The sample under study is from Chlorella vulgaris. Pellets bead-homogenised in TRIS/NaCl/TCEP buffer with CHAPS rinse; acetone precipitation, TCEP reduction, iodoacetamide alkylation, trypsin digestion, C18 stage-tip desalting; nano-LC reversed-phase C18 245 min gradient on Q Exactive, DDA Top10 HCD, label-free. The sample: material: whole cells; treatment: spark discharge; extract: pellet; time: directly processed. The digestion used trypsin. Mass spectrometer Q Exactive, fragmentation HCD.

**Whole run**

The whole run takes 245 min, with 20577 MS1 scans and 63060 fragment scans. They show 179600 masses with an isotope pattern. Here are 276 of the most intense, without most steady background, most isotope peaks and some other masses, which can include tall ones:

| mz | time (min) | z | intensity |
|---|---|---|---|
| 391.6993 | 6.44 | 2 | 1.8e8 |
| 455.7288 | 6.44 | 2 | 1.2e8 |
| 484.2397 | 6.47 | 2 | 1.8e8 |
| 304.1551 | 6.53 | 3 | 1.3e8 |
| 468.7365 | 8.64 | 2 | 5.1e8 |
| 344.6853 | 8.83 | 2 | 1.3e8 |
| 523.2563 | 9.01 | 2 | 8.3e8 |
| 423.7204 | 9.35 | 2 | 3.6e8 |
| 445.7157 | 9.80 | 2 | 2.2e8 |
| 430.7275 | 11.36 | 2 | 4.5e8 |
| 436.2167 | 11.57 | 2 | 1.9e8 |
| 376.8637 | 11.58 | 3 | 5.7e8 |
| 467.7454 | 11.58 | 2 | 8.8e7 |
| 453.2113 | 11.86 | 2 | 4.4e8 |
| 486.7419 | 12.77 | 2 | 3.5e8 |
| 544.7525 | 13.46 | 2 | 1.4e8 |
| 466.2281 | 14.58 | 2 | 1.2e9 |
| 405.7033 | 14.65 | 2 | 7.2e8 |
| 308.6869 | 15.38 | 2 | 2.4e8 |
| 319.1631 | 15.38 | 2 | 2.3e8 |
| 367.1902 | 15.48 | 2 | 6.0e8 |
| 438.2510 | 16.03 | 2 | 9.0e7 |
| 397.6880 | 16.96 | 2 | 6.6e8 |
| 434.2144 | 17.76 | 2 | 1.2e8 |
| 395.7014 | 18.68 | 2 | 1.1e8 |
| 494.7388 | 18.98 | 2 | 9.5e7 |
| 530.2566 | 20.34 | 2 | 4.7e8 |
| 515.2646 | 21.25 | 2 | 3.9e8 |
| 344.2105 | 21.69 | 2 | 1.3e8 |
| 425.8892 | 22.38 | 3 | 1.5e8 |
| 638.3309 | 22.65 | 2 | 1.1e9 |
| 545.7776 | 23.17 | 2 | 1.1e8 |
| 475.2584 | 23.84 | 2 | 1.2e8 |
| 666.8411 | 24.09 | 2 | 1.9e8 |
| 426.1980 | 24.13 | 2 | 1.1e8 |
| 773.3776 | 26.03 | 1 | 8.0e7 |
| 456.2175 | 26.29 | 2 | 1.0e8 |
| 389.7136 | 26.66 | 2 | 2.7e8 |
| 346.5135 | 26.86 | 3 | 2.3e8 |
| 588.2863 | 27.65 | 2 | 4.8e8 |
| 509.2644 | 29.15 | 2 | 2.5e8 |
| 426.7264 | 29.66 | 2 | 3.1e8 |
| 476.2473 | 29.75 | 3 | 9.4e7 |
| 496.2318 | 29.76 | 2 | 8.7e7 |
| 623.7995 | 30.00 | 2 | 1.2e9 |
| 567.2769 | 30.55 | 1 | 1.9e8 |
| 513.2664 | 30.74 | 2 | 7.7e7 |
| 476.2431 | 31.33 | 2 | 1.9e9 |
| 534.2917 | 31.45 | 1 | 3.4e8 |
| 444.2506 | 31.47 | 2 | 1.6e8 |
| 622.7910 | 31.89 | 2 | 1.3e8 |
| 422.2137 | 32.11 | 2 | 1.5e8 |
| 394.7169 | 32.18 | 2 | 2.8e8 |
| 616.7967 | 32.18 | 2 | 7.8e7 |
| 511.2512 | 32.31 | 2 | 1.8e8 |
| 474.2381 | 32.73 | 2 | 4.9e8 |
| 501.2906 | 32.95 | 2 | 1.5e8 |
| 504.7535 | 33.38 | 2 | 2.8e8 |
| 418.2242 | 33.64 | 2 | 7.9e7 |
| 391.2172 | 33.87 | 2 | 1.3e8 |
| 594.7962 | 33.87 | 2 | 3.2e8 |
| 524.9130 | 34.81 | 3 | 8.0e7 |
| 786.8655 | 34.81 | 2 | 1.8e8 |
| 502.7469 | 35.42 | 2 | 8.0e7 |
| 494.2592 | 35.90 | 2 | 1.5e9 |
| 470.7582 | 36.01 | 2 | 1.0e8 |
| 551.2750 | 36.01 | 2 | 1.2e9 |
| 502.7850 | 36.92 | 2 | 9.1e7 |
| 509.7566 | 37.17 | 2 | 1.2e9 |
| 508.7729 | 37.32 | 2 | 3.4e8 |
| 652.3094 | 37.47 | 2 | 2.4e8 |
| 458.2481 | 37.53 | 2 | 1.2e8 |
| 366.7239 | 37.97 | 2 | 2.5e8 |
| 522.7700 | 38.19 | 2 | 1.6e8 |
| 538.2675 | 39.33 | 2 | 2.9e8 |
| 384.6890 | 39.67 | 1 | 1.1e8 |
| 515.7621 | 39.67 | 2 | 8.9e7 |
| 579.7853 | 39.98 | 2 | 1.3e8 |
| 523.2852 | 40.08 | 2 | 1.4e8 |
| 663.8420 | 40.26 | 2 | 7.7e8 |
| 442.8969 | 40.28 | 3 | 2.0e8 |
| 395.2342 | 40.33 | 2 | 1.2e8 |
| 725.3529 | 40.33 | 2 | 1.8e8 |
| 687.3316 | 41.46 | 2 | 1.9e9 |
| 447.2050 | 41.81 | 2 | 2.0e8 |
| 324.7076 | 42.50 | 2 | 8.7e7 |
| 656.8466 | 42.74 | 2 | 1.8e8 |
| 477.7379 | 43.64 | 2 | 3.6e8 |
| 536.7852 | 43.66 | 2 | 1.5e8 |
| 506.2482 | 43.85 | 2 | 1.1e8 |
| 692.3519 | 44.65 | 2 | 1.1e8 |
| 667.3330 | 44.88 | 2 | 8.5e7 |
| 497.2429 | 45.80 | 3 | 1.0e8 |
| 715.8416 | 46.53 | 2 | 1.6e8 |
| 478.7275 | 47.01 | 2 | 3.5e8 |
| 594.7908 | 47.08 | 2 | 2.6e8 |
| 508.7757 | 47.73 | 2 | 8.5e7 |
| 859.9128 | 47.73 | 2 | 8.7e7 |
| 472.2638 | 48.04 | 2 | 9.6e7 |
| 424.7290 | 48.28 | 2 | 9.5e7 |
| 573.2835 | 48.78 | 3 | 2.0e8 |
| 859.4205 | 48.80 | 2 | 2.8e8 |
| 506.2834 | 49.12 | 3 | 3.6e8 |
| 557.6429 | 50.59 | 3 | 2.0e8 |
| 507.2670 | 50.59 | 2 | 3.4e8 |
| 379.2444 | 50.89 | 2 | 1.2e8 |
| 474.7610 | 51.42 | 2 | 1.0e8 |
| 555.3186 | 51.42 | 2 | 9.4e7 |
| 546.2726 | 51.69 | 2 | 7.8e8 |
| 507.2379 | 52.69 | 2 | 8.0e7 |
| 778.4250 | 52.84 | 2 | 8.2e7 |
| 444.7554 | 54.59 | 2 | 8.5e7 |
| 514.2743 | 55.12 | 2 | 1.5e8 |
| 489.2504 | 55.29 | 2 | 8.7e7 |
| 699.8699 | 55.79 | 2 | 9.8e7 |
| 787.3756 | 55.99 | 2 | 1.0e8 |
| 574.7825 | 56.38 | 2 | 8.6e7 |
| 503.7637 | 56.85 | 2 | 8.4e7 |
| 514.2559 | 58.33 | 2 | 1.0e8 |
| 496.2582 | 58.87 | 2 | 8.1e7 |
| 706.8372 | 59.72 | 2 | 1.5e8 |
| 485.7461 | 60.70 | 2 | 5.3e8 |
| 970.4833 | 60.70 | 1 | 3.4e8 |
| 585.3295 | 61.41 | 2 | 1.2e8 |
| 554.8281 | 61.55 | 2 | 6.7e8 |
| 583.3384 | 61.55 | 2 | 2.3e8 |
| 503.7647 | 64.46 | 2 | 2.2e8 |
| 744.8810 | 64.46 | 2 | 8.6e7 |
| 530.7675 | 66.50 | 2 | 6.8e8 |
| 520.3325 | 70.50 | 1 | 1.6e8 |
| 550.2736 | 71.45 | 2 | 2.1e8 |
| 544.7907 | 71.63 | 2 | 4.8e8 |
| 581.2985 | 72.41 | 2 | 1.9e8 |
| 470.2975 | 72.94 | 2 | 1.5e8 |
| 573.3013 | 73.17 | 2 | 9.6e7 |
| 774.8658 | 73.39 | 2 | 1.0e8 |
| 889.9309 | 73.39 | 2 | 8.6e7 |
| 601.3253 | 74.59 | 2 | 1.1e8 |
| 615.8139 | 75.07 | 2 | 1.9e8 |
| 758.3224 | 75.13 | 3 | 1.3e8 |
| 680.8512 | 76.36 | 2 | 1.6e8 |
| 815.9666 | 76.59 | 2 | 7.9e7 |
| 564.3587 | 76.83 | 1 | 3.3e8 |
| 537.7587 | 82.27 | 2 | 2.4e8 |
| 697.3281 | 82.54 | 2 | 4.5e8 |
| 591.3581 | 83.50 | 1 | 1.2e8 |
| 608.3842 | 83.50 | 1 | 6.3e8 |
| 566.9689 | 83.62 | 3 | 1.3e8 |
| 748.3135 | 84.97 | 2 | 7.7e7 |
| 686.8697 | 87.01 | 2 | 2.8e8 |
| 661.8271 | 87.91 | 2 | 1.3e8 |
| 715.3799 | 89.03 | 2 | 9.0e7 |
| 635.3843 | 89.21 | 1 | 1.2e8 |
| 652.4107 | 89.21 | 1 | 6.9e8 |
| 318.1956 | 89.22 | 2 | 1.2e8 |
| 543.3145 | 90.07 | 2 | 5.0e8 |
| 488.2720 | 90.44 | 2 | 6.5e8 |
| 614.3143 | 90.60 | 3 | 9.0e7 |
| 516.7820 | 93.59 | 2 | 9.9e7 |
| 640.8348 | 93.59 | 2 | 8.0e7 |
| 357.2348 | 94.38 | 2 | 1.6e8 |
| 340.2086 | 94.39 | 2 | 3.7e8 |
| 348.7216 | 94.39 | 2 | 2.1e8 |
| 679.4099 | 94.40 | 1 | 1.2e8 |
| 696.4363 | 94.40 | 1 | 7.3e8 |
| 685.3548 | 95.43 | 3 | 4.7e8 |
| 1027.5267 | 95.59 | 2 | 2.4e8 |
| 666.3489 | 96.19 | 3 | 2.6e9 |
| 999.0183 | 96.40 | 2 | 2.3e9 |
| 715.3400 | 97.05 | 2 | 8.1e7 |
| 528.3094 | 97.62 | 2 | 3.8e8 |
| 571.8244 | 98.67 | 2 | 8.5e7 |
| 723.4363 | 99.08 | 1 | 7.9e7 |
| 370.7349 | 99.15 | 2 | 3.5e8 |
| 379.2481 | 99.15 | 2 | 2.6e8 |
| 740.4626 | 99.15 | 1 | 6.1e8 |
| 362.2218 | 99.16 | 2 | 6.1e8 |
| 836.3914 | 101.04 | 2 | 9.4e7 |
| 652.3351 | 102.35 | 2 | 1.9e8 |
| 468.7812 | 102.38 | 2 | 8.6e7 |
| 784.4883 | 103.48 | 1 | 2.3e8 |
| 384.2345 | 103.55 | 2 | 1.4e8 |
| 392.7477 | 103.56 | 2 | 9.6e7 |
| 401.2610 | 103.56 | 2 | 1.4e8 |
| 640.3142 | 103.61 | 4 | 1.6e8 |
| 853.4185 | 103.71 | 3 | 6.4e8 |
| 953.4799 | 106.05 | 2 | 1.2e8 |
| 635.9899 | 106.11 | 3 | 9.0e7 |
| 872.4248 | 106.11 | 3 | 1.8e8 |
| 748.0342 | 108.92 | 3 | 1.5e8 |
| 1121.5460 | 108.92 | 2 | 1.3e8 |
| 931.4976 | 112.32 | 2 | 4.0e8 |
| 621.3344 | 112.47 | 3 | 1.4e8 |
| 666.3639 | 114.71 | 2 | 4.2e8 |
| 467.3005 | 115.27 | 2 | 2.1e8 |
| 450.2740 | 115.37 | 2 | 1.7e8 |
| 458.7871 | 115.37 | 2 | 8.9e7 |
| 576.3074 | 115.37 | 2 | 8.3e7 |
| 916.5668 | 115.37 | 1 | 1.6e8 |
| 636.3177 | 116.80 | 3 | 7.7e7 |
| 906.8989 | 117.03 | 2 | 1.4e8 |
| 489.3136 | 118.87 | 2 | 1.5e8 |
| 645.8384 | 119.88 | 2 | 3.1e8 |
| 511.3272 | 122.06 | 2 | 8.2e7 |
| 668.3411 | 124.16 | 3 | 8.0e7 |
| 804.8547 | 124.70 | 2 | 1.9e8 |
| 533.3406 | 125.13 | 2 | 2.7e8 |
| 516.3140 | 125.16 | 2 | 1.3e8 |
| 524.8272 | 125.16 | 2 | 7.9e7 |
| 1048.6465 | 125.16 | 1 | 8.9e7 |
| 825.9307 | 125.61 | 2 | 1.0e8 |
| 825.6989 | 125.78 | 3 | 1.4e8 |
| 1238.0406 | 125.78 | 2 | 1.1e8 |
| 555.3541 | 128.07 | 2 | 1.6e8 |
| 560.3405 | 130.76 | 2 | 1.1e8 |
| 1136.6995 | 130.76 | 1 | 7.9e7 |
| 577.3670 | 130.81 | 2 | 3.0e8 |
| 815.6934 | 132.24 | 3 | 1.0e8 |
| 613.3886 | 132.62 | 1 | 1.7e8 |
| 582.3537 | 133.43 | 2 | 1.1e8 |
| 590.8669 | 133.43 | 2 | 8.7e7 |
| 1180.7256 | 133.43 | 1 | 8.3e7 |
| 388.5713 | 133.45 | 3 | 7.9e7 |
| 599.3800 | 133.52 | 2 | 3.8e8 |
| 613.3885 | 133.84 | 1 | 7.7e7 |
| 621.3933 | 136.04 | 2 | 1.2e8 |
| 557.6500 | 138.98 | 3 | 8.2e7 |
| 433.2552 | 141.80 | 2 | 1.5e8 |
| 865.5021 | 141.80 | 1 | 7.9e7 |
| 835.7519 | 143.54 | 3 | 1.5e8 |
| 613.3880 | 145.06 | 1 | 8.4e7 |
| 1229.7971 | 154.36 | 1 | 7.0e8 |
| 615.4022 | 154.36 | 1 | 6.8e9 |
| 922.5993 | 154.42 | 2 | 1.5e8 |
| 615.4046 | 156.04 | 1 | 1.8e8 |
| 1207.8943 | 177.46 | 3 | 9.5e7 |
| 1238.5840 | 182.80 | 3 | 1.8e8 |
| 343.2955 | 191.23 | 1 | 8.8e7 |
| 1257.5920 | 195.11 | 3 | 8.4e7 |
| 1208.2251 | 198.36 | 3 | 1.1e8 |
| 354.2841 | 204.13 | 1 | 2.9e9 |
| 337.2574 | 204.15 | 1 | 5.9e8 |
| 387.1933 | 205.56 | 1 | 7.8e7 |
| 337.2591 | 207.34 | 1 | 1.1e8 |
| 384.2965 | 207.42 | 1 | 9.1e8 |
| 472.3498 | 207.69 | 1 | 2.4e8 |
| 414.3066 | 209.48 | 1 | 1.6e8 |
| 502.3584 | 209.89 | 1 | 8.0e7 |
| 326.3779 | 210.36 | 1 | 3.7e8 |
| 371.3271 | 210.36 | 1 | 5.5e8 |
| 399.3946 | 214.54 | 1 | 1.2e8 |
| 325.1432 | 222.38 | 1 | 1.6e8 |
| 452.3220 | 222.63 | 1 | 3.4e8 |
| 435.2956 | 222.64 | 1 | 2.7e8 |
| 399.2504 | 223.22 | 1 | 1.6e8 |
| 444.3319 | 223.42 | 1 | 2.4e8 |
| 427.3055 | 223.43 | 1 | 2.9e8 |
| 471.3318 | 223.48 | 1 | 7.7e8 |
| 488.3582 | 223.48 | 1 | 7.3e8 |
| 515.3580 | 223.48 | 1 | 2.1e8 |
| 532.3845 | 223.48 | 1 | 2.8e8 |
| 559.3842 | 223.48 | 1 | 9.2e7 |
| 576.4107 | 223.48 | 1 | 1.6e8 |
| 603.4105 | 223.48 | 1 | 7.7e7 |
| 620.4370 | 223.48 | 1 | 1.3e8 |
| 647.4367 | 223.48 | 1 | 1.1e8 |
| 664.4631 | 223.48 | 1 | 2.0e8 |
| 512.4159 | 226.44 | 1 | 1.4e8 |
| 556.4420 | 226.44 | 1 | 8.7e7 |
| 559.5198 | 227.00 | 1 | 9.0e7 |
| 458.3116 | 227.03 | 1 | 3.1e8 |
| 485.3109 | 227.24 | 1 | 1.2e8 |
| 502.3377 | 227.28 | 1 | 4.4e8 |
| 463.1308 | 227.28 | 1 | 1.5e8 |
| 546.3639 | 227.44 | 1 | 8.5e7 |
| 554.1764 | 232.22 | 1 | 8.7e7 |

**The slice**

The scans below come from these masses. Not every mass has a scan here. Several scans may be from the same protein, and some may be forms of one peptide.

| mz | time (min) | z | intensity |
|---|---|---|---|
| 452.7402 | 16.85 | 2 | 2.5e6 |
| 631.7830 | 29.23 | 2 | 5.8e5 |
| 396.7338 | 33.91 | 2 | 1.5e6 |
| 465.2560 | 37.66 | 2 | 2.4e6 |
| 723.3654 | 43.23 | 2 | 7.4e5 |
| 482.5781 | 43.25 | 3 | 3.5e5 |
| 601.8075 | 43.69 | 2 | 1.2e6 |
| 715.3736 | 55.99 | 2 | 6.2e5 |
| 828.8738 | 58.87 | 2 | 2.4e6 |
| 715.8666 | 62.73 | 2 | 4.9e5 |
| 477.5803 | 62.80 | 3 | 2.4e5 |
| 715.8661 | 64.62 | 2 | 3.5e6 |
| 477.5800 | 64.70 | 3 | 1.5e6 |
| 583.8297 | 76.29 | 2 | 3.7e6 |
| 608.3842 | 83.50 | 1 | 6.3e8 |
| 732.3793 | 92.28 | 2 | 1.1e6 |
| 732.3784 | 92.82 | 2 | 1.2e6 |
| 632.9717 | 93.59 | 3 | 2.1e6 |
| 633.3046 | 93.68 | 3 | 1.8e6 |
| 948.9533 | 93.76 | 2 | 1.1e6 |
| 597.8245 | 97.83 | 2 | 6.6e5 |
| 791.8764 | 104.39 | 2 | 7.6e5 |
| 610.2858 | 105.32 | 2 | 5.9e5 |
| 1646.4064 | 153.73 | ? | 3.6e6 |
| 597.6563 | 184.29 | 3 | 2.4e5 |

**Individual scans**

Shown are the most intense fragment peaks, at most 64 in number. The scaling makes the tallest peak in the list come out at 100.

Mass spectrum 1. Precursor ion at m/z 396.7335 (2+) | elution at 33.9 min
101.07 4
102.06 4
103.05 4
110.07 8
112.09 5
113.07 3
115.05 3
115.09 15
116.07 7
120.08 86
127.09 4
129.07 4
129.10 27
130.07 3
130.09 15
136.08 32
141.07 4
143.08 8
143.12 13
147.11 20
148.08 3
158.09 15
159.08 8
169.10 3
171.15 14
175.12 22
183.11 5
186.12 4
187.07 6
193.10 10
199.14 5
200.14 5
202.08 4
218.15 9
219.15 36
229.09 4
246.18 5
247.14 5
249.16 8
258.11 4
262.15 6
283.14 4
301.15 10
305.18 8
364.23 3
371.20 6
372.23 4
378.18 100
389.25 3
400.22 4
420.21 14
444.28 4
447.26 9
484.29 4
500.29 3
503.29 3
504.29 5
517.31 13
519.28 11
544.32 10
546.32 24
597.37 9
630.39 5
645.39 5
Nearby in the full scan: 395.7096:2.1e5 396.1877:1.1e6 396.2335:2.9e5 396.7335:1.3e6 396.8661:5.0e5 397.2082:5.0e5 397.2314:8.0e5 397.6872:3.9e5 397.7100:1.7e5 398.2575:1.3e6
Leading candidate: FVVSNVK [98%]
Matched peaks:
- imm. F, 120.08
- y1-H2O+, 129.10
- y1-NH3+, 130.09
- y1+, 147.11
- a2+, 219.15
- y2+, 246.18
- b2+, 247.14
- internal-VSN-H2O, 283.14
- internal-VSN, 301.15
- internal-VVSN, 400.22
- y4+, 447.26
- y5+, 546.32
- y6+, 645.39

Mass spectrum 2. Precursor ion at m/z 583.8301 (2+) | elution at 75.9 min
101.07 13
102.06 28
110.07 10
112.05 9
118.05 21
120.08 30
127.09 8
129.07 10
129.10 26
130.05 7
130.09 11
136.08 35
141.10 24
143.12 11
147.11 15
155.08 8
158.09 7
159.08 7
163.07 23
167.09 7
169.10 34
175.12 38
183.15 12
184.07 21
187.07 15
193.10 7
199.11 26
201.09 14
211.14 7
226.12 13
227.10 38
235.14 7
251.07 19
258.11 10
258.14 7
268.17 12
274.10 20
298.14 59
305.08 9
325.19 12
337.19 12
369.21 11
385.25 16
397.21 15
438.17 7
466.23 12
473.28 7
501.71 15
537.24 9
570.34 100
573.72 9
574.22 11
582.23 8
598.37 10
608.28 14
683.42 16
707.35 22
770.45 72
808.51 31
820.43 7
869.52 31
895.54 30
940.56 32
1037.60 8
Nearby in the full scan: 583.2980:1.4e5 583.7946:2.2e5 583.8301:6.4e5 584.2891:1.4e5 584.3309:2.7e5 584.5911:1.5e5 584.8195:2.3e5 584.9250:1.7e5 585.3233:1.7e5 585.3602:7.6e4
Leading candidate: no reliable match

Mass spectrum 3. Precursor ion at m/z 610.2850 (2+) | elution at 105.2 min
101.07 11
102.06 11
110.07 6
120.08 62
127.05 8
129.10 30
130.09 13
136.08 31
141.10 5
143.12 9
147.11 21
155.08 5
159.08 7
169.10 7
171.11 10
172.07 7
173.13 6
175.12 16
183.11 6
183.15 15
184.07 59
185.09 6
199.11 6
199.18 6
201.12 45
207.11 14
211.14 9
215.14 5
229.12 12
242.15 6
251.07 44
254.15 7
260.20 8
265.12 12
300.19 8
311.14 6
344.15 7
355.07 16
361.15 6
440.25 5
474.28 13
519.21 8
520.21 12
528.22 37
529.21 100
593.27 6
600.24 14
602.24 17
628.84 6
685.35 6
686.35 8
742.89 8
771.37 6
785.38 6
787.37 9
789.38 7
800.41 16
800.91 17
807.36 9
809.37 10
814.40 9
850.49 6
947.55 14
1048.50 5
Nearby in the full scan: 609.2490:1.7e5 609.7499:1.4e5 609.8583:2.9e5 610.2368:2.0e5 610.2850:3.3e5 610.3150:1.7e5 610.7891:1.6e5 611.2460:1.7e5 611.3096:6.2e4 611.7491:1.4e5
Leading candidate: GNSFEDYFLK [99%]
Matched peaks:
- imm. E, 102.06
- imm. F, 120.08
- y1-H2O+, 129.10
- y1-NH3+, 130.09
- imm. Y, 136.08
- y1+, 147.11
- b2+, 172.07
- y2+, 260.20
- y5+, 685.35
- y6+, 814.40
- y8+, 1048.50

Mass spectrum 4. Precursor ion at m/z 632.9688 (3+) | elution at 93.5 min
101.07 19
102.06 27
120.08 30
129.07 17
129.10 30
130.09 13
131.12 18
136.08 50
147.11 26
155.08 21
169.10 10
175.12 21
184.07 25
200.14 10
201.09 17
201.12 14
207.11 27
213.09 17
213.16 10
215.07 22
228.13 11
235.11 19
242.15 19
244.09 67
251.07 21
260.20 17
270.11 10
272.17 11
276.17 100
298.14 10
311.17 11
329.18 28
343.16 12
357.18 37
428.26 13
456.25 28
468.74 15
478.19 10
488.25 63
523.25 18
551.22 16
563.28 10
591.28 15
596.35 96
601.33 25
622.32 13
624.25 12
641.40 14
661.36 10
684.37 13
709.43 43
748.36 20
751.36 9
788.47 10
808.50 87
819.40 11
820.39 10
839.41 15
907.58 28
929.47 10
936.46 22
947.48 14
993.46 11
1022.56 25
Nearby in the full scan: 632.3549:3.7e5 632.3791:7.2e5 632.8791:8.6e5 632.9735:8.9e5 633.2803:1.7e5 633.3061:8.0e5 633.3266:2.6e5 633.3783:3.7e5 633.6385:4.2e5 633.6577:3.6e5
Leading candidate: YAENILAESSAM(+15.99)LPDTR [99%]
Matched peaks:
- imm. E, 102.06
- imm. Y, 136.08
- y1+, 175.12
- a2+, 207.11
- b2+, 235.11
- y2+, 276.17
- internal-ENI, 357.18
- b4+, 478.19
- y4+, 488.25
- a5+, 563.28
- b5+, 591.28
- y5+, 601.33
- y6-CH4SO+, 684.37
- y6+, 748.36
- y7+, 819.40
- y9-CH4SO+, 929.47
- y9+, 993.46

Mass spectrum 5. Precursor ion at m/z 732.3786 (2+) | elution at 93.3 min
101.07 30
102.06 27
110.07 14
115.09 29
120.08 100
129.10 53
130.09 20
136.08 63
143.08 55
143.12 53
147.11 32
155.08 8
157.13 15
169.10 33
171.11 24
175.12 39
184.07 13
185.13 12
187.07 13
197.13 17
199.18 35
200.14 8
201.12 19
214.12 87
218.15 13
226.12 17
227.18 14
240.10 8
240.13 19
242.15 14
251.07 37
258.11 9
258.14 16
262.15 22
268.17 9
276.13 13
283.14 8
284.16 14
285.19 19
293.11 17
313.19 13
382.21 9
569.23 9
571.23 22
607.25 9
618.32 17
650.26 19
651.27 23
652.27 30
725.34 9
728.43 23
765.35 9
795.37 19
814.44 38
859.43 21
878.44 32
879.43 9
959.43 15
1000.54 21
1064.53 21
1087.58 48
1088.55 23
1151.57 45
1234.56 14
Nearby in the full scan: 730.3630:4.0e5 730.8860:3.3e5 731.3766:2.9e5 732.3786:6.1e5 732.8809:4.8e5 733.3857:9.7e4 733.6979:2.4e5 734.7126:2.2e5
Leading candidate: AAAVSSVLM(+15.99)NLESR [99%]
Matched peaks:
- imm. E, 102.06
- a2+, 115.09
- b2+, 143.08
- y1+, 175.12
- b3+, 214.12
- internal-AVS-H2O, 240.13
- internal-AAV, 242.15
- internal-AVS, 258.14
- y2+, 262.15
- a4+, 285.19
- b4+, 313.19
- b5-H2O+, 382.21
- y5+, 618.32
- y6+, 765.35
- y7-CH4SO+, 814.44
- y7+, 878.44
- y9-CH4SO+, 1000.54
- y9+, 1064.53
- y10-CH4SO+, 1087.58
- y10+, 1151.57

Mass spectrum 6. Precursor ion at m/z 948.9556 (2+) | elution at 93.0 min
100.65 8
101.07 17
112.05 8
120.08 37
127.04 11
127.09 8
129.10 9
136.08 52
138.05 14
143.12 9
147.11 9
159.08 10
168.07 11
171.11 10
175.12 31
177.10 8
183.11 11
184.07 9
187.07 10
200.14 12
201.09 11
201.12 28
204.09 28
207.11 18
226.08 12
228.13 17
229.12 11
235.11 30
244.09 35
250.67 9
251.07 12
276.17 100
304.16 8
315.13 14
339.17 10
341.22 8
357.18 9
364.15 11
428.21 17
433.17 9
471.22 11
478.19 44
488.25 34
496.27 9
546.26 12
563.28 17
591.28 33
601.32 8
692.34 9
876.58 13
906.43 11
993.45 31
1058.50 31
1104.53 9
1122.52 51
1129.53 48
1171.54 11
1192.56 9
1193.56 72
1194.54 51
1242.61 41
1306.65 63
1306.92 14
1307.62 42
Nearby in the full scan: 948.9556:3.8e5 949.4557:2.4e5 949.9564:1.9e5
The same neutral mass as scan 4, in a different charge state. The peaks in common include that scan's b2+, b4+, b5+, y1+, y2+, y4+, y5+ and y9+.
Leading candidate: YAENILAESSAM(+15.99)LPDTR [99%]
Matched peaks:
- imm. Y, 136.08
- internal-SA, 159.08
- y1+, 175.12
- internal-NI-CO, 200.14
- internal-AE, 201.09
- a2+, 207.11
- internal-EN-H2O, 226.08
- internal-NI, 228.13
- b2+, 235.11
- internal-EN, 244.09
- y2+, 276.17
- internal-AEN, 315.13
- internal-ENI-H2O, 339.17
- internal-NIL, 341.22
- internal-ENI, 357.18
- b3+, 364.15
- internal-AENI, 428.21
- y4-NH3+, 471.22
- b4+, 478.19
- y4+, 488.25
- a5+, 563.28
- b5+, 591.28
- y5+, 601.32
- y8+, 906.43
- y9+, 993.45
- y10+, 1122.52
- y11+, 1193.56
- y12+, 1306.65

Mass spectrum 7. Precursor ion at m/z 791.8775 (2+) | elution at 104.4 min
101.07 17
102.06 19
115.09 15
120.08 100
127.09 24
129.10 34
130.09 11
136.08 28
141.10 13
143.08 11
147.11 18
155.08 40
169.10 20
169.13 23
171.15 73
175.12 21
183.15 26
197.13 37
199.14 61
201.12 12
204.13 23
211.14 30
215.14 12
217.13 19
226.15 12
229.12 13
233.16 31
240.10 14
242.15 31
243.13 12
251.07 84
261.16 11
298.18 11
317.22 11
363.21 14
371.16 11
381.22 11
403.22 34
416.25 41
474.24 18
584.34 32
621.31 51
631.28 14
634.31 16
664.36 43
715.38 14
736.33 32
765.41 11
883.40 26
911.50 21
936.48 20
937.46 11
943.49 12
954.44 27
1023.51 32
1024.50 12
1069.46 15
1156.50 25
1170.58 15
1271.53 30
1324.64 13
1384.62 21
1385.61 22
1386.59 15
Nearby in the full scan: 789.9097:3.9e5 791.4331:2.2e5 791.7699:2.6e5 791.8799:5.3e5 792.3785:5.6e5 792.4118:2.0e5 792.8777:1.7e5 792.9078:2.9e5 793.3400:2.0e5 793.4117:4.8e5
Leading candidate: VVLDSDAFDFGGQGR [99%]
Matched peaks:
- imm. Q, 101.07
- imm. F, 120.08
- a2+, 171.15
- y1+, 175.12
- b2+, 199.14
- y5+, 474.24
- y6+, 621.31
- y7+, 736.33
- y8+, 883.40
- y9+, 954.44
- y10+, 1069.46
- y11+, 1156.50
- y12+, 1271.53
- y13+, 1384.62

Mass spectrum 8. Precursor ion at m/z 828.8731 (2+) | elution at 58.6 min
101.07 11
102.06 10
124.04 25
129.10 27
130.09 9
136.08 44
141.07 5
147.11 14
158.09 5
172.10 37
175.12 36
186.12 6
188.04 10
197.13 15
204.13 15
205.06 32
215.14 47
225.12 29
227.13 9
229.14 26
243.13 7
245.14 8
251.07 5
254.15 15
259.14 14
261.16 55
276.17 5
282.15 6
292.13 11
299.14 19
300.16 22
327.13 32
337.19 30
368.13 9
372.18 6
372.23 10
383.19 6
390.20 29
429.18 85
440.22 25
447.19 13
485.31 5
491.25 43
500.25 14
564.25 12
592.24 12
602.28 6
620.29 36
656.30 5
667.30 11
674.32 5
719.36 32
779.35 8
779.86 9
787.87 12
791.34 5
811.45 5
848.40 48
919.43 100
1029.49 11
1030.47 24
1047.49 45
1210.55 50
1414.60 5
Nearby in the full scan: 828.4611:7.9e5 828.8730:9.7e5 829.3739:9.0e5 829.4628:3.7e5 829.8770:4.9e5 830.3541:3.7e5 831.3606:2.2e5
Leading candidate: ELGM(+15.99)YQAEVETEGGK [99%]
Matched peaks:
- imm. Q, 101.07
- a1+, 102.06
- y1-H2O+, 129.10
- y1-NH3+, 130.09
- imm. Y, 136.08
- y1+, 147.11
- y2-H2O+, 186.12
- y2+, 204.13
- internal-GM(+15.99), 205.06
- a2+, 215.14
- b2-H2O+, 225.12
- b2+, 243.13
- y3+, 261.16
- b3-H2O+, 282.15
- internal-YQ, 292.13
- b3+, 300.16
- internal-GM(+15.99)Y, 368.13
- y4-H2O+, 372.18
- b4-CH4SO+, 383.19
- y4+, 390.20
- b4-H2O+, 429.18
- b4+, 447.19
- y5+, 491.25
- b5-H2O+, 592.24
- y6-H2O+, 602.28
- y6+, 620.29
- b6-CH4SO+, 674.32
- y7+, 719.36
- b7-H2O+, 791.34
- y8+, 848.40
- y9+, 919.43
- y10-H2O+, 1029.49
- y10-NH3+, 1030.47
- y10+, 1047.49
- y11+, 1210.55
- y13+, 1414.60

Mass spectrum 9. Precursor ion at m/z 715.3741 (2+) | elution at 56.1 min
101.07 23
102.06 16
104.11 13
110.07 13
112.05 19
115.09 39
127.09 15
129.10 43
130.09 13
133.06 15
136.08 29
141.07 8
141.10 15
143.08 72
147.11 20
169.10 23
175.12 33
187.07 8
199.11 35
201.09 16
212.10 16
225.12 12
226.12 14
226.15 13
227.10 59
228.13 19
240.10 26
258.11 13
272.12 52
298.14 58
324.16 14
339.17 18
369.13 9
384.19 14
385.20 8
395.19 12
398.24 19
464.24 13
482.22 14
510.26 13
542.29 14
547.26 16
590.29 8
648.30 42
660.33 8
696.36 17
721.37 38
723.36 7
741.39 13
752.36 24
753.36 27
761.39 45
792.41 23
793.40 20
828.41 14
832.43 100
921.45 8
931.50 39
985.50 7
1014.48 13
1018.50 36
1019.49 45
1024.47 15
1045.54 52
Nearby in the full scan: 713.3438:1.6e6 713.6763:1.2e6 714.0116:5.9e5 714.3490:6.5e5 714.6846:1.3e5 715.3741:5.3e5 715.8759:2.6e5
Leading candidate: AAELNVALTNGNSR [99%]
Matched peaks:
- imm. E, 102.06
- a2+, 115.09
- b2+, 143.08
- y1+, 175.12
- b3+, 272.12
- b4+, 385.20
- b5-NH3+, 482.22
- y5+, 547.26
- y6+, 648.30
- y7+, 761.39
- y8+, 832.43
- y9+, 931.50
- y10+, 1045.54
Likely co-fragmented peptide: LYQGGAPPEAAAADSGAASGPGPK/3 at m/z 714.01, with y1+ 147.11, y4+ 398.24, y6+ 542.29, b6+ 590.29, y9+ 741.39, y12+ 1014.48

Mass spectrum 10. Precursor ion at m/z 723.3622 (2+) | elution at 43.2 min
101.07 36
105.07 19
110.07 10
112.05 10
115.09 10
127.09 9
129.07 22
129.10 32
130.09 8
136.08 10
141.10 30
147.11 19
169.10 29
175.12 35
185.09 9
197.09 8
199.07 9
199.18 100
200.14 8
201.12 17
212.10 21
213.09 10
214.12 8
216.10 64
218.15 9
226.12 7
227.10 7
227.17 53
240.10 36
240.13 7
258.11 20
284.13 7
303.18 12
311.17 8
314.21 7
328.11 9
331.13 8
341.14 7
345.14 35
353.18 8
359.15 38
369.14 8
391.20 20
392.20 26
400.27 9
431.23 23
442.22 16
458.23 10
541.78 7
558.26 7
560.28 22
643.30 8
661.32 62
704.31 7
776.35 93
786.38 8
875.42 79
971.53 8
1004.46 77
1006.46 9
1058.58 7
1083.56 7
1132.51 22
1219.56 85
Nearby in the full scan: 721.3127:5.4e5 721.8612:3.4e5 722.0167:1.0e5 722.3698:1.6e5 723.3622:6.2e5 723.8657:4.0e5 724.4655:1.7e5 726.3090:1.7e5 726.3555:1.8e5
Leading candidate: LLSQEVDTEQQR [99%]
Matched peaks:
- imm. Q, 101.07
- y1+, 175.12
- a2+, 199.18
- internal-LS, 201.12
- internal-SQ, 216.10
- b2+, 227.17
- internal-QE-H2O, 240.10
- internal-QE, 258.11
- y2+, 303.18
- b3+, 314.21
- internal-TEQ-H2O, 341.14
- internal-SQE, 345.14
- internal-TEQ, 359.15
- y3+, 431.23
- internal-LSQE, 458.23
- y4+, 560.28
- y5+, 661.32
- y6+, 776.35
- y7+, 875.42
- y8+, 1004.46
- y9+, 1132.51
- y10+, 1219.56

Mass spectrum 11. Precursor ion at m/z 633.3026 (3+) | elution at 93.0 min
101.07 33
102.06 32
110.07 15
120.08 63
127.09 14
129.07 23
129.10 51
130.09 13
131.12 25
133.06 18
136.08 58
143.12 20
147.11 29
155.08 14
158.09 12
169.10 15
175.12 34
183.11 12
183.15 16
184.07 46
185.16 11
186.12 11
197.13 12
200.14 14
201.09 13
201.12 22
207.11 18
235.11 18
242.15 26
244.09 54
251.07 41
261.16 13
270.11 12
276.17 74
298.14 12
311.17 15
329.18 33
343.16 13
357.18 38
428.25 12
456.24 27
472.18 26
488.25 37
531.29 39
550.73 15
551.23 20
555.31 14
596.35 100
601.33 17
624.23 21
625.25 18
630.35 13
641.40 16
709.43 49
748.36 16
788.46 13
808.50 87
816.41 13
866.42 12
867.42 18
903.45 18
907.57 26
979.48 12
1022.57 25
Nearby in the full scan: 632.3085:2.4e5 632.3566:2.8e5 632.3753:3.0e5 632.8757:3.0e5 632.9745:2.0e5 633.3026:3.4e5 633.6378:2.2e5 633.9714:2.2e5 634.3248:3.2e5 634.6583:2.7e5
Leading candidate: YAENILAESSAM(+15.99)LPDTR selected as M+1 [50%]; or YAEN(+0.98)ILAESSAM(+15.99)LPDTR [30%]
Matched peaks, taking the likeliest candidate:
- imm. E, 102.06
- imm. Y, 136.08
- y1-NH3+, 158.09
- y1+, 175.12
- a2+, 207.11
- b2+, 235.11
- y2+, 276.17
- y4+, 488.25
- y5+, 601.33
- y6+, 748.36
- y16++, 867.42

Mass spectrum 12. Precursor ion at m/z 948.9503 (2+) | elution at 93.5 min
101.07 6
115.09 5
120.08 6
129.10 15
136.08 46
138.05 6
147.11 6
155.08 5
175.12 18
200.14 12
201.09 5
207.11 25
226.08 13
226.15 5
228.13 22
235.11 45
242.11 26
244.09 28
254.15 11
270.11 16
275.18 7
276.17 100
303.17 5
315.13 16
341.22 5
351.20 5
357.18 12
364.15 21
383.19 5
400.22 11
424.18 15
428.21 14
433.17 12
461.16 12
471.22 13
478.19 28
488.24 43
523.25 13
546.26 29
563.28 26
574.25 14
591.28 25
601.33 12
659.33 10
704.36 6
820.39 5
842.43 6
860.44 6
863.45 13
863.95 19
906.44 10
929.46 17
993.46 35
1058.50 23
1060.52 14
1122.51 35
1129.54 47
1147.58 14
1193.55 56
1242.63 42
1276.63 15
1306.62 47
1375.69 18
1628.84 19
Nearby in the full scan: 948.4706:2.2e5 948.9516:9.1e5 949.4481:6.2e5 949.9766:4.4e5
Same neutral mass as scan 4, in a different charge state and at about the same time. Shared peaks include scan 4's b2+, b4+, b5+, y1+, y2+, y4+, y5+ and y9+.
Leading candidate: YAENILAESSAM(+15.99)LPDTR [99%]
Matched peaks:
- imm. Y, 136.08
- y1+, 175.12
- internal-NI-CO, 200.14
- internal-AE, 201.09
- a2+, 207.11
- internal-EN-H2O, 226.08
- internal-NI, 228.13
- b2+, 235.11
- internal-EN, 244.09
- y2+, 276.17
- internal-AEN, 315.13
- internal-NIL, 341.22
- internal-ENI, 357.18
- b3+, 364.15
- internal-AENI, 428.21
- b4-NH3+, 461.16
- y4-NH3+, 471.22
- b4+, 478.19
- y4+, 488.24
- a5+, 563.28
- b5-NH3+, 574.25
- b5+, 591.28
- y5+, 601.33
- b6+, 704.36
- y8-CH4SO+, 842.43
- y8+, 906.44
- y9-CH4SO+, 929.46
- y9+, 993.46
- y10-CH4SO+, 1058.50
- y10+, 1122.51
- y11-CH4SO+, 1129.54
- y11+, 1193.55
- y12-CH4SO+, 1242.63
- y12+, 1306.62

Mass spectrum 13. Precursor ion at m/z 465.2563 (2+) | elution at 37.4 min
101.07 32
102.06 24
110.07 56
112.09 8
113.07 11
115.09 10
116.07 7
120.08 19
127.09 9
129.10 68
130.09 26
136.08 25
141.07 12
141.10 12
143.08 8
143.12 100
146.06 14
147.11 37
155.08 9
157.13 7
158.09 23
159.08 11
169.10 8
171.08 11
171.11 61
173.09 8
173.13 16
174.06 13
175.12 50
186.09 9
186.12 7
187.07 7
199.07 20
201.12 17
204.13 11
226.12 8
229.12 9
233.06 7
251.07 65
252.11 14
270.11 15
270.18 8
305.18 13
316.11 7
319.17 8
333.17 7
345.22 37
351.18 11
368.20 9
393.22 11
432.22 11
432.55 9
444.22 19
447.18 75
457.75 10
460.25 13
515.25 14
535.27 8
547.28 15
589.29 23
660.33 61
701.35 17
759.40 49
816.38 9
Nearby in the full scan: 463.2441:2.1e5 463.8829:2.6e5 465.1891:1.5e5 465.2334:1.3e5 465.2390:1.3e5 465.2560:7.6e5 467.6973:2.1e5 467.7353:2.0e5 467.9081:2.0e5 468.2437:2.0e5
Leading candidate: AVVAEDIGR [99%]
Matched peaks:
- imm. E, 102.06
- imm. R-NH3, 112.09
- a2+, 143.12
- y1-NH3+, 158.09
- b2+, 171.11
- y1+, 175.12
- b3+, 270.18
- internal-AED, 316.11
- y3+, 345.22
- y4+, 460.25
- y5+, 589.29
- y6+, 660.33
- y7+, 759.40

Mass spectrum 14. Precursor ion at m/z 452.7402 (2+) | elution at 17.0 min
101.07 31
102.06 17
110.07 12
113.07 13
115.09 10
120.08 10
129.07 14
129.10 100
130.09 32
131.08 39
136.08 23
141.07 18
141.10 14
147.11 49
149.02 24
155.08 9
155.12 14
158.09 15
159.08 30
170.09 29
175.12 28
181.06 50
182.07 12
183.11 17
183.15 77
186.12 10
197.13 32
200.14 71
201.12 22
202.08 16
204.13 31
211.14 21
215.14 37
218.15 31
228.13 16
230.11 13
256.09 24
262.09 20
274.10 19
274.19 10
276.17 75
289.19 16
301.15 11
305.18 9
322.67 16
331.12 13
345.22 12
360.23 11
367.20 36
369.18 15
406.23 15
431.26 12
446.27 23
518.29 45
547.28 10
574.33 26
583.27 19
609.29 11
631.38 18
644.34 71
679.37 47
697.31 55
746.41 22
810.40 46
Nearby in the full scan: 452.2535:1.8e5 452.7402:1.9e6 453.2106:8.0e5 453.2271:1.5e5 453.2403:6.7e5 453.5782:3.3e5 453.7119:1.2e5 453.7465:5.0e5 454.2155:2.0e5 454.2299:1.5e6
Leading candidate: ASDLSAAAAK [99%]
Matched peaks:
- y1-H2O+, 129.10
- y1-NH3+, 130.09
- a2+, 131.08
- b2-H2O+, 141.07
- y1+, 147.11
- b2+, 159.08
- y2-H2O+, 200.14
- y2-NH3+, 201.12
- y2+, 218.15
- internal-SAA, 230.11
- b3-H2O+, 256.09
- b3+, 274.10
- y3+, 289.19
- internal-SAAA, 301.15
- y4+, 360.23
- b4-H2O+, 369.18
- y5+, 431.26
- y6+, 518.29
- y7+, 631.38
- y8+, 746.41

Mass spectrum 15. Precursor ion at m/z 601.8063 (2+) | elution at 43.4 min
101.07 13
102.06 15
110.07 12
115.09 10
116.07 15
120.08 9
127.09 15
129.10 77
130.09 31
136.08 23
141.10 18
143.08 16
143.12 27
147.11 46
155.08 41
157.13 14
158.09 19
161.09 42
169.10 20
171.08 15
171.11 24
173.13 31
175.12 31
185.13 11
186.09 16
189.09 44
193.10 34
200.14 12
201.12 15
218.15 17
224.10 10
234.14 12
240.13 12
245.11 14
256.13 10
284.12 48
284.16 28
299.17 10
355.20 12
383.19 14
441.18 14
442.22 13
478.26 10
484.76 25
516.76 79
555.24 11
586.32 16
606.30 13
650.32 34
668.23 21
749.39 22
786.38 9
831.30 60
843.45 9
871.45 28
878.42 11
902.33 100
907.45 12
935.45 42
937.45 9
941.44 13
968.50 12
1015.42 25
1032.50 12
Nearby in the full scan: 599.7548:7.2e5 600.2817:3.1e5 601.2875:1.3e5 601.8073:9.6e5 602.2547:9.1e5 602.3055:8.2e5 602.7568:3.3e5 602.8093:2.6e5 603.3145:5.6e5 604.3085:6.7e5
Leading candidate: VAPGEVGDM(+15.99)IAK [99%]
Matched peaks:
- imm. E, 102.06
- y1-H2O+, 129.10
- y1-NH3+, 130.09
- a2+, 143.12
- y1+, 147.11
- b2+, 171.11
- y2-H2O+, 200.14
- y2-NH3+, 201.12
- y2+, 218.15
- internal-PGE, 284.12
- internal-PGEV, 383.19
- y4+, 478.26
- y10-CH4SO++, 484.76
- y10++, 516.76
- internal-PGEVGD, 555.24
- y6-CH4SO+, 586.32
- y6+, 650.32
- y7+, 749.39
- y9-CH4SO+, 871.45
- y8+, 878.42
- y9+, 935.45
- y10+, 1032.50

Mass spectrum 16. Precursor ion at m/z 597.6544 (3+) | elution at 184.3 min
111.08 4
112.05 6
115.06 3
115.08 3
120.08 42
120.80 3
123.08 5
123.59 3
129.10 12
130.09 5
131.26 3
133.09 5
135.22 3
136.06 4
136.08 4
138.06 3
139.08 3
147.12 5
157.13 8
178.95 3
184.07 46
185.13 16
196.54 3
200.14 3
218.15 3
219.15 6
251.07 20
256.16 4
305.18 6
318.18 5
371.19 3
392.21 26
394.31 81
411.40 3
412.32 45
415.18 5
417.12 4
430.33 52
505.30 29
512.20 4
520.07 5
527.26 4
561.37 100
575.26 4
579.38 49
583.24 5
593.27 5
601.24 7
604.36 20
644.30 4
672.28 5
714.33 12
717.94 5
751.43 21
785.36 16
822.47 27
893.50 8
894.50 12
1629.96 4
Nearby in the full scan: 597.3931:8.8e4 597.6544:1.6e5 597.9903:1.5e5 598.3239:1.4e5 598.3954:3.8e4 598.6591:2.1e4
Leading candidate: LADDDIAALAAFVLSSAK [98%]
Matched peaks:
- imm. F, 120.08
- y1-H2O+, 129.10
- y1-NH3+, 130.09
- y1+, 147.12
- a2+, 157.13
- b2+, 185.13
- y2-H2O+, 200.14
- y2+, 218.15
- internal-IAA, 256.16
- y3+, 305.18
- internal-AFV, 318.18
- y4+, 392.21
- b4+, 415.18
- internal-ADDD, 417.12
- y5+, 505.30
- b5-H2O+, 512.20
- y6+, 604.36
- b7+, 714.33
- y7+, 751.43
- b8+, 785.36
- y8+, 822.47
- y9+, 893.50

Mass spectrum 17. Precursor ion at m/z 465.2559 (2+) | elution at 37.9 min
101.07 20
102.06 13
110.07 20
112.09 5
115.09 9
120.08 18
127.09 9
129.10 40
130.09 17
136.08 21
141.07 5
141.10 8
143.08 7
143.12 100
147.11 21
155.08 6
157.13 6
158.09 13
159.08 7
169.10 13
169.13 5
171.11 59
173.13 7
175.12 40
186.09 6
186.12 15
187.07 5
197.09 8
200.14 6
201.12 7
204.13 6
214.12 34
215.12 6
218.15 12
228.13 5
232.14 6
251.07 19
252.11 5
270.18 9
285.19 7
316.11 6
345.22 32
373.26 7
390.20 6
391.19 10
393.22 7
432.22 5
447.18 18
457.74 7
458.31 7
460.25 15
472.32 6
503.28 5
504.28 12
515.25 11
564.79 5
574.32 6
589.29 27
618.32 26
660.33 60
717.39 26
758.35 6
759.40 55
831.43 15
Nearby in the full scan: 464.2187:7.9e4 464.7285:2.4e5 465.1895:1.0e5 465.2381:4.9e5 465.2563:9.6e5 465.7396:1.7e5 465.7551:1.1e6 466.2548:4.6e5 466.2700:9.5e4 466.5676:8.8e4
The same precursor as scan 13. Shared peaks include that scan's b2+, b3+, y1+, y3+, y4+, y5+, y6+ and y7+.
Leading candidate: AVVAEDIGR [99%]
Matched peaks:
- imm. E, 102.06
- imm. R-NH3, 112.09
- a2+, 143.12
- y1-NH3+, 158.09
- b2+, 171.11
- y1+, 175.12
- y2-NH3+, 215.12
- y2+, 232.14
- b3+, 270.18
- internal-AED, 316.11
- y3+, 345.22
- y4+, 460.25
- y5+, 589.29
- y6+, 660.33
- y7+, 759.40

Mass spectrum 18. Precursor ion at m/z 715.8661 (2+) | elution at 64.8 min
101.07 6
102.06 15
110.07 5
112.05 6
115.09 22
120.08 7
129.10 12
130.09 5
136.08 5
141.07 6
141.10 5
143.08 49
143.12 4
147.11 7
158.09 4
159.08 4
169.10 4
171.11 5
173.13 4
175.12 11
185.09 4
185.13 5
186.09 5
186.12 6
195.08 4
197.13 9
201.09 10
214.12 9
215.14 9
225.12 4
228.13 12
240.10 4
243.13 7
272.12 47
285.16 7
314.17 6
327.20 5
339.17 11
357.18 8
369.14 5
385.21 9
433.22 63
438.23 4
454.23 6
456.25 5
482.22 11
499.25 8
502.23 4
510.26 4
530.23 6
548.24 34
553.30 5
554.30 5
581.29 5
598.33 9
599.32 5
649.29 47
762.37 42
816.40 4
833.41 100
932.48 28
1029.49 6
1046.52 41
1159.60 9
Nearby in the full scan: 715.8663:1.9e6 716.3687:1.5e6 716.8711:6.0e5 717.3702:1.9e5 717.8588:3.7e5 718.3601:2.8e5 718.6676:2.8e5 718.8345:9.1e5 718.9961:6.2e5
Against scan 9, this peptide measures about 0.98 Da heavier. Shared peaks include scan 9's b2+, b3+, b4+ and y1+. Moved by the same mass: scan 9's y5+ to 548.24, y6+ to 649.29, y7+ to 762.37, y8+ to 833.41, y9+ to 932.48.
Leading candidate: AAELNVALTN(+0.98)GNSR [99%]
Matched peaks:
- imm. E, 102.06
- a2+, 115.09
- b2+, 143.08
- internal-VA-CO, 143.12
- y1-NH3+, 158.09
- internal-VA, 171.11
- y1+, 175.12
- internal-AL, 185.13
- internal-NV-CO, 186.12
- internal-LT-H2O, 197.13
- internal-AE, 201.09
- internal-NV, 214.12
- internal-LT, 215.14
- internal-EL-H2O, 225.12
- internal-LN, 228.13
- internal-EL, 243.13
- b3+, 272.12
- internal-NVA, 285.16
- internal-AEL, 314.17
- internal-LNV, 327.20
- internal-ELN-H2O, 339.17
- internal-ELN, 357.18
- b4+, 385.21
- y4+, 433.22
- internal-ELNV, 456.25
- b5-NH3+, 482.22
- b5+, 499.25
- y5-H2O+, 530.23
- y5+, 548.24
- b6-NH3+, 581.29
- y6+, 649.29
- y7+, 762.37
- y8+, 833.41
- y9+, 932.48
- y10-NH3+, 1029.49
- y10+, 1046.52
- y11+, 1159.60

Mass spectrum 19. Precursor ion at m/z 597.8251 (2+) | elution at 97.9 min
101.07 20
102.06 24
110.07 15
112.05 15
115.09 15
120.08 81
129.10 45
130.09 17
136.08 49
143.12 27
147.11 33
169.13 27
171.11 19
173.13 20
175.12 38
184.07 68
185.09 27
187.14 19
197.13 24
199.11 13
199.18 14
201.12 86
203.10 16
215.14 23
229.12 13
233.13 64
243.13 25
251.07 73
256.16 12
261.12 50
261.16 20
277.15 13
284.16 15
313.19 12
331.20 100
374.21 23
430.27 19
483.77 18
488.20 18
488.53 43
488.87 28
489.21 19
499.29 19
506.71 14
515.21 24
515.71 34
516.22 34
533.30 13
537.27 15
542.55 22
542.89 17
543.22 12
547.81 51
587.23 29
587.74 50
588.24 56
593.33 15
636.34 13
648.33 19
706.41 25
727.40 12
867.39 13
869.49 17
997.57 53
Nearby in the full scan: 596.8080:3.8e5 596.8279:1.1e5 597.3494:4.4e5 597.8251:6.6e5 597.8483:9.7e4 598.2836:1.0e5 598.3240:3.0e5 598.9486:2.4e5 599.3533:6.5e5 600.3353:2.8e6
Leading candidate: DIPYIYVPSK [99%]
Matched peaks:
- y1-H2O+, 129.10
- y1-NH3+, 130.09
- imm. Y, 136.08
- y1+, 147.11
- a2+, 201.12
- b2+, 229.12
- internal-VPS, 284.16
- y3-H2O+, 313.19
- y3+, 331.20
- internal-IPY, 374.21
- y4+, 430.27
- y8++, 483.77
- internal-PYIY, 537.27
- y5+, 593.33
- internal-PYIYV, 636.34
- y6+, 706.41
- y7+, 869.49

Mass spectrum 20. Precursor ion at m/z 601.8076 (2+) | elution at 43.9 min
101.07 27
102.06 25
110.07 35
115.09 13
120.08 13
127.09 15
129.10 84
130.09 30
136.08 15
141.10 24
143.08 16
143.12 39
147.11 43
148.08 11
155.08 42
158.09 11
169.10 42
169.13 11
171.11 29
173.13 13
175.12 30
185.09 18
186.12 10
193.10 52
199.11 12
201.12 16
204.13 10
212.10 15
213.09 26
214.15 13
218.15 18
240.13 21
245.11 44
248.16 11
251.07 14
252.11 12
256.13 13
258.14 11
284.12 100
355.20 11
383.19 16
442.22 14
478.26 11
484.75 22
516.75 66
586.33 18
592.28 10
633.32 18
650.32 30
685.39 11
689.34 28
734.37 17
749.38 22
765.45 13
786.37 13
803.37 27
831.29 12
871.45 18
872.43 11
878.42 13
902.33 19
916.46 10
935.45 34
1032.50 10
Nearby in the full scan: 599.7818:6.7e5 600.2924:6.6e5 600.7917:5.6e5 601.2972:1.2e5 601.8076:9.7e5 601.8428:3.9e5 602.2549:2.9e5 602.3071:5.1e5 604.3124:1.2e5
The same precursor as scan 15. The peaks in common include that scan's y1+, y2+, y6+, y7+, y8+, y9+, y10+ and y10++.
Leading candidate: VAPGEVGDM(+15.99)IAK [99%]
Matched peaks:
- imm. E, 102.06
- y1-H2O+, 129.10
- y1-NH3+, 130.09
- a2+, 143.12
- y1+, 147.11
- b2+, 171.11
- y2-NH3+, 201.12
- y2+, 218.15
- internal-PGE, 284.12
- internal-PGEV, 383.19
- y10-CH4SO++, 484.75
- y10++, 516.75
- y6+, 650.32
- y7-CH4SO+, 685.39
- y7+, 749.38
- y9-CH4SO+, 871.45
- y8+, 878.42
- y9+, 935.45
- y10+, 1032.50

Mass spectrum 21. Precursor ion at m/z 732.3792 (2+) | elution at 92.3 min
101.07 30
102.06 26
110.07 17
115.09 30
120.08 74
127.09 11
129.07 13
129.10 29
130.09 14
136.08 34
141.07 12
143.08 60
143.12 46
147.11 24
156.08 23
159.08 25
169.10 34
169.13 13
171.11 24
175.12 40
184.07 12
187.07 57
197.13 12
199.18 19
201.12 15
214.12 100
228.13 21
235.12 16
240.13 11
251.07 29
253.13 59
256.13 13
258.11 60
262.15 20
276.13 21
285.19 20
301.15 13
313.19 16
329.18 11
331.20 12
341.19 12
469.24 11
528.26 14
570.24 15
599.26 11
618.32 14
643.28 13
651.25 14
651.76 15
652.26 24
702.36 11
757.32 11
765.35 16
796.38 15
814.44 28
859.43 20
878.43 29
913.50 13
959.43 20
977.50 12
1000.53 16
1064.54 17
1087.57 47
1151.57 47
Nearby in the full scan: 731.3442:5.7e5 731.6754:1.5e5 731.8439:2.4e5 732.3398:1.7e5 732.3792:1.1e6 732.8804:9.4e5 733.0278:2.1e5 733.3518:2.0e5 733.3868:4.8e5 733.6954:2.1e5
Same precursor as scan 5. Recurring here: scan 5's b4+, y1+, y2+, y5+, y6+, y7+, y9+ and y10+.
Leading candidate: AAAVSSVLM(+15.99)NLESR [99%]
Matched peaks:
- imm. E, 102.06
- a2+, 115.09
- b2+, 143.08
- y1+, 175.12
- b3+, 214.12
- y2+, 262.15
- a4+, 285.19
- b4+, 313.19
- internal-AAVS, 329.18
- b6-H2O+, 469.24
- y5+, 618.32
- y6+, 765.35
- y7-CH4SO+, 814.44
- y7+, 878.43
- y9+, 1064.54
- y10-CH4SO+, 1087.57
- y10+, 1151.57

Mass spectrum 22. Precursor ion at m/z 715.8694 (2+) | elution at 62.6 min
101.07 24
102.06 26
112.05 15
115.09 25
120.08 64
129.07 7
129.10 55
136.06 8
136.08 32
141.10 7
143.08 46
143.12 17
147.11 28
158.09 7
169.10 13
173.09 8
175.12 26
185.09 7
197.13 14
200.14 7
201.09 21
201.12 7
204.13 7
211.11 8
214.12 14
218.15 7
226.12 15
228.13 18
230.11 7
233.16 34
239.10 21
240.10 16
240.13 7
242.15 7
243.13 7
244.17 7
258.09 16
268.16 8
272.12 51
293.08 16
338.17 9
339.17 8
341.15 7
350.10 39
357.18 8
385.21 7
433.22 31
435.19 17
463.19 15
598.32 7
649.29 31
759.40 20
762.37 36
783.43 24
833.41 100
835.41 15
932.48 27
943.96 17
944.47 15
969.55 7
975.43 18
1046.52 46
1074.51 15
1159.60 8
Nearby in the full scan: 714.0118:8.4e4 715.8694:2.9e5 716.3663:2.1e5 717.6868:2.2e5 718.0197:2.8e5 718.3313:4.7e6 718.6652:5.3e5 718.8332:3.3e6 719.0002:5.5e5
Same precursor as scan 18, but 2 min earlier. Recurring here: that scan's y1+, y4+, y6+, y7+, y8+, y9+, y10+ and y11+.
Leading candidate: AAELNVALTN(+0.98)GNSR [90%]
Matched peaks:
- imm. E, 102.06
- a2+, 115.09
- b2+, 143.08
- y1-NH3+, 158.09
- y1+, 175.12
- b3+, 272.12
- internal-ELN-H2O, 339.17
- internal-ELN, 357.18
- b4+, 385.21
- y4+, 433.22
- b6+, 598.32
- y6+, 649.29
- y7+, 762.37
- y8+, 833.41
- y9+, 932.48
- y10+, 1046.52
- y11+, 1159.60

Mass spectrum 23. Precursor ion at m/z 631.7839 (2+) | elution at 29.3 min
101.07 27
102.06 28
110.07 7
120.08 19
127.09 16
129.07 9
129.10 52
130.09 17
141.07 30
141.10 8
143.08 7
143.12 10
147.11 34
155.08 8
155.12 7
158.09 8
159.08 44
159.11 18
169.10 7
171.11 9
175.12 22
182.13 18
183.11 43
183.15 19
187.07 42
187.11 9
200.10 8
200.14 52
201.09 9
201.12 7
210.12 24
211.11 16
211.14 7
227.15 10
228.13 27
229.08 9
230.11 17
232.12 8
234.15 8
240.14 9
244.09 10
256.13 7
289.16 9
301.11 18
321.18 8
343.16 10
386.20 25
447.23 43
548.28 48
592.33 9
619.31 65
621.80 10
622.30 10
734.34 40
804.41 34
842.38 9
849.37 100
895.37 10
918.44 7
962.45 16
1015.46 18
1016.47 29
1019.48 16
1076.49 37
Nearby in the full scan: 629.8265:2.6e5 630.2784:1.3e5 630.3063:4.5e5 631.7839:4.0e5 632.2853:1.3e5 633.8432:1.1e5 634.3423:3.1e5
Leading candidate: GEGGLDDATGTNR [99%]
Matched peaks:
- imm. E, 102.06
- y1-NH3+, 158.09
- a2+, 159.08
- y1+, 175.12
- b2+, 187.07
- internal-GGL, 228.13
- internal-ATG, 230.11
- b3+, 244.09
- y2+, 289.16
- b4+, 301.11
- internal-GGLD, 343.16
- y4+, 447.23
- y5+, 548.28
- y6+, 619.31
- y7+, 734.34
- y8+, 849.37
- y9+, 962.45
- y10+, 1019.48
- y11+, 1076.49

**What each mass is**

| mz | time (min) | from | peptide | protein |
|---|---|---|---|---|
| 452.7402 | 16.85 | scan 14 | ASDLSAAAAK | Mitochondrial-processing peptidase subunit alpha (A0A9D4Z0C1) |
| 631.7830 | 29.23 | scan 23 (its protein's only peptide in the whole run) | GEGGLDDATGTNR | ABM domain-containing protein (A0A9D4Z3B2) (rests on one peptide) |
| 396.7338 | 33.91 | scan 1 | FVVSNVK | 60S ribosomal protein L32 (A0A9D4YVN8) |
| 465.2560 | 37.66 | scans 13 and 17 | AVVAEDIGR | Mitochondrial-processing peptidase subunit alpha (A0A9D4Z0C1) |
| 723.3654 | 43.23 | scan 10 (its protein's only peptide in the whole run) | LLSQEVDTEQQR | Uncharacterized protein (A0A9D4TT61) (rests on one peptide) |
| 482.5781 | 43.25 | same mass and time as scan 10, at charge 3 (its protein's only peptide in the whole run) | LLSQEVDTEQQR | Uncharacterized protein (A0A9D4TT61) (rests on one peptide) |
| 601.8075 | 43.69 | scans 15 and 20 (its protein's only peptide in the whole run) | VAPGEVGDM(+15.99)IAK | Small ribosomal subunit protein uS15 N-terminal domain-containing protein (A0A9D4TX63) (rests on one peptide) |
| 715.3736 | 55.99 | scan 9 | AAELNVALTNGNSR | 60S ribosomal protein L32 (A0A9D4YVN8) |
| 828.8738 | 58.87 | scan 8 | ELGM(+15.99)YQAEVETEGGK | Tubulin-specific chaperone A (A0A9D4TV44) |
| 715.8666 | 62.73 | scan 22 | AAELNVALTN(+0.98)GNSR | 60S ribosomal protein L32 (A0A9D4YVN8) |
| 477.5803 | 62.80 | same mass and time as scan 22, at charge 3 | AAELNVALTN(+0.98)GNSR | 60S ribosomal protein L32 (A0A9D4YVN8) |
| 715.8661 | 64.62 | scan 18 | AAELNVALTN(+0.98)GNSR | 60S ribosomal protein L32 (A0A9D4YVN8) |
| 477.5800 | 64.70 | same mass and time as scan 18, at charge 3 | AAELNVALTN(+0.98)GNSR | 60S ribosomal protein L32 (A0A9D4YVN8) |
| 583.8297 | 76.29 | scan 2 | no label | - |
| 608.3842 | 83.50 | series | probably a PEG-type polymer or detergent, in a series 44.026 Da apart in neutral mass | - |
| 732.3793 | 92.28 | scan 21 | AAAVSSVLM(+15.99)NLESR | Mitochondrial-processing peptidase subunit alpha (A0A9D4Z0C1) |
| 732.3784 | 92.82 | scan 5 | AAAVSSVLM(+15.99)NLESR | Mitochondrial-processing peptidase subunit alpha (A0A9D4Z0C1) |
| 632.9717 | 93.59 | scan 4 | YAENILAESSAM(+15.99)LPDTR | Tubulin-specific chaperone A (A0A9D4TV44) |
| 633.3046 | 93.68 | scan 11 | YAENILAESSAM(+15.99)LPDTR selected as M+1 (only a guess) | Tubulin-specific chaperone A (A0A9D4TV44), if the peptide is right |
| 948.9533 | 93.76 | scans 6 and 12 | YAENILAESSAM(+15.99)LPDTR | Tubulin-specific chaperone A (A0A9D4TV44) |
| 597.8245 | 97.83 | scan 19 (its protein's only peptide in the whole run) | DIPYIYVPSK | H/ACA ribonucleoprotein complex subunit 2 (A0A9D4TUX1) (rests on one peptide) |
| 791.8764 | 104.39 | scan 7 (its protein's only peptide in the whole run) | VVLDSDAFDFGGQGR | 1,4-alpha-glucan branching enzyme (A0A9D4YWM2) (rests on one peptide) |
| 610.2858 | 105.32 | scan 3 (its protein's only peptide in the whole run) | GNSFEDYFLK | RNA helicase (A0A9D4Z281) (rests on one peptide) |
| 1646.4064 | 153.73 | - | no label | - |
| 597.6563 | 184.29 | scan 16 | LADDDIAALAAFVLSSAK | Tubulin-specific chaperone A (A0A9D4TV44) |

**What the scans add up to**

- Scans 1, 9, 18 and 22: 2 peptides of 60S ribosomal protein L32 (D9Q98_007506, A0A9D4YVN8). These scans cover residues 76-82 and 114-127 of its 134 residues.
- Scans 4, 6, 8, 12 and 16: 3 peptides of Tubulin-specific chaperone A (D9Q98_001726, A0A9D4TV44). These scans cover residues 109-126, 173-187 and 203-219 of its 261 residues. Scan 11 may belong here too.
- Scans 5, 13, 14, 17 and 21: 3 peptides of Mitochondrial-processing peptidase subunit alpha (D9Q98_002019, A0A9D4Z0C1). These scans cover residues 416-438 and 461-470 of its 498 residues.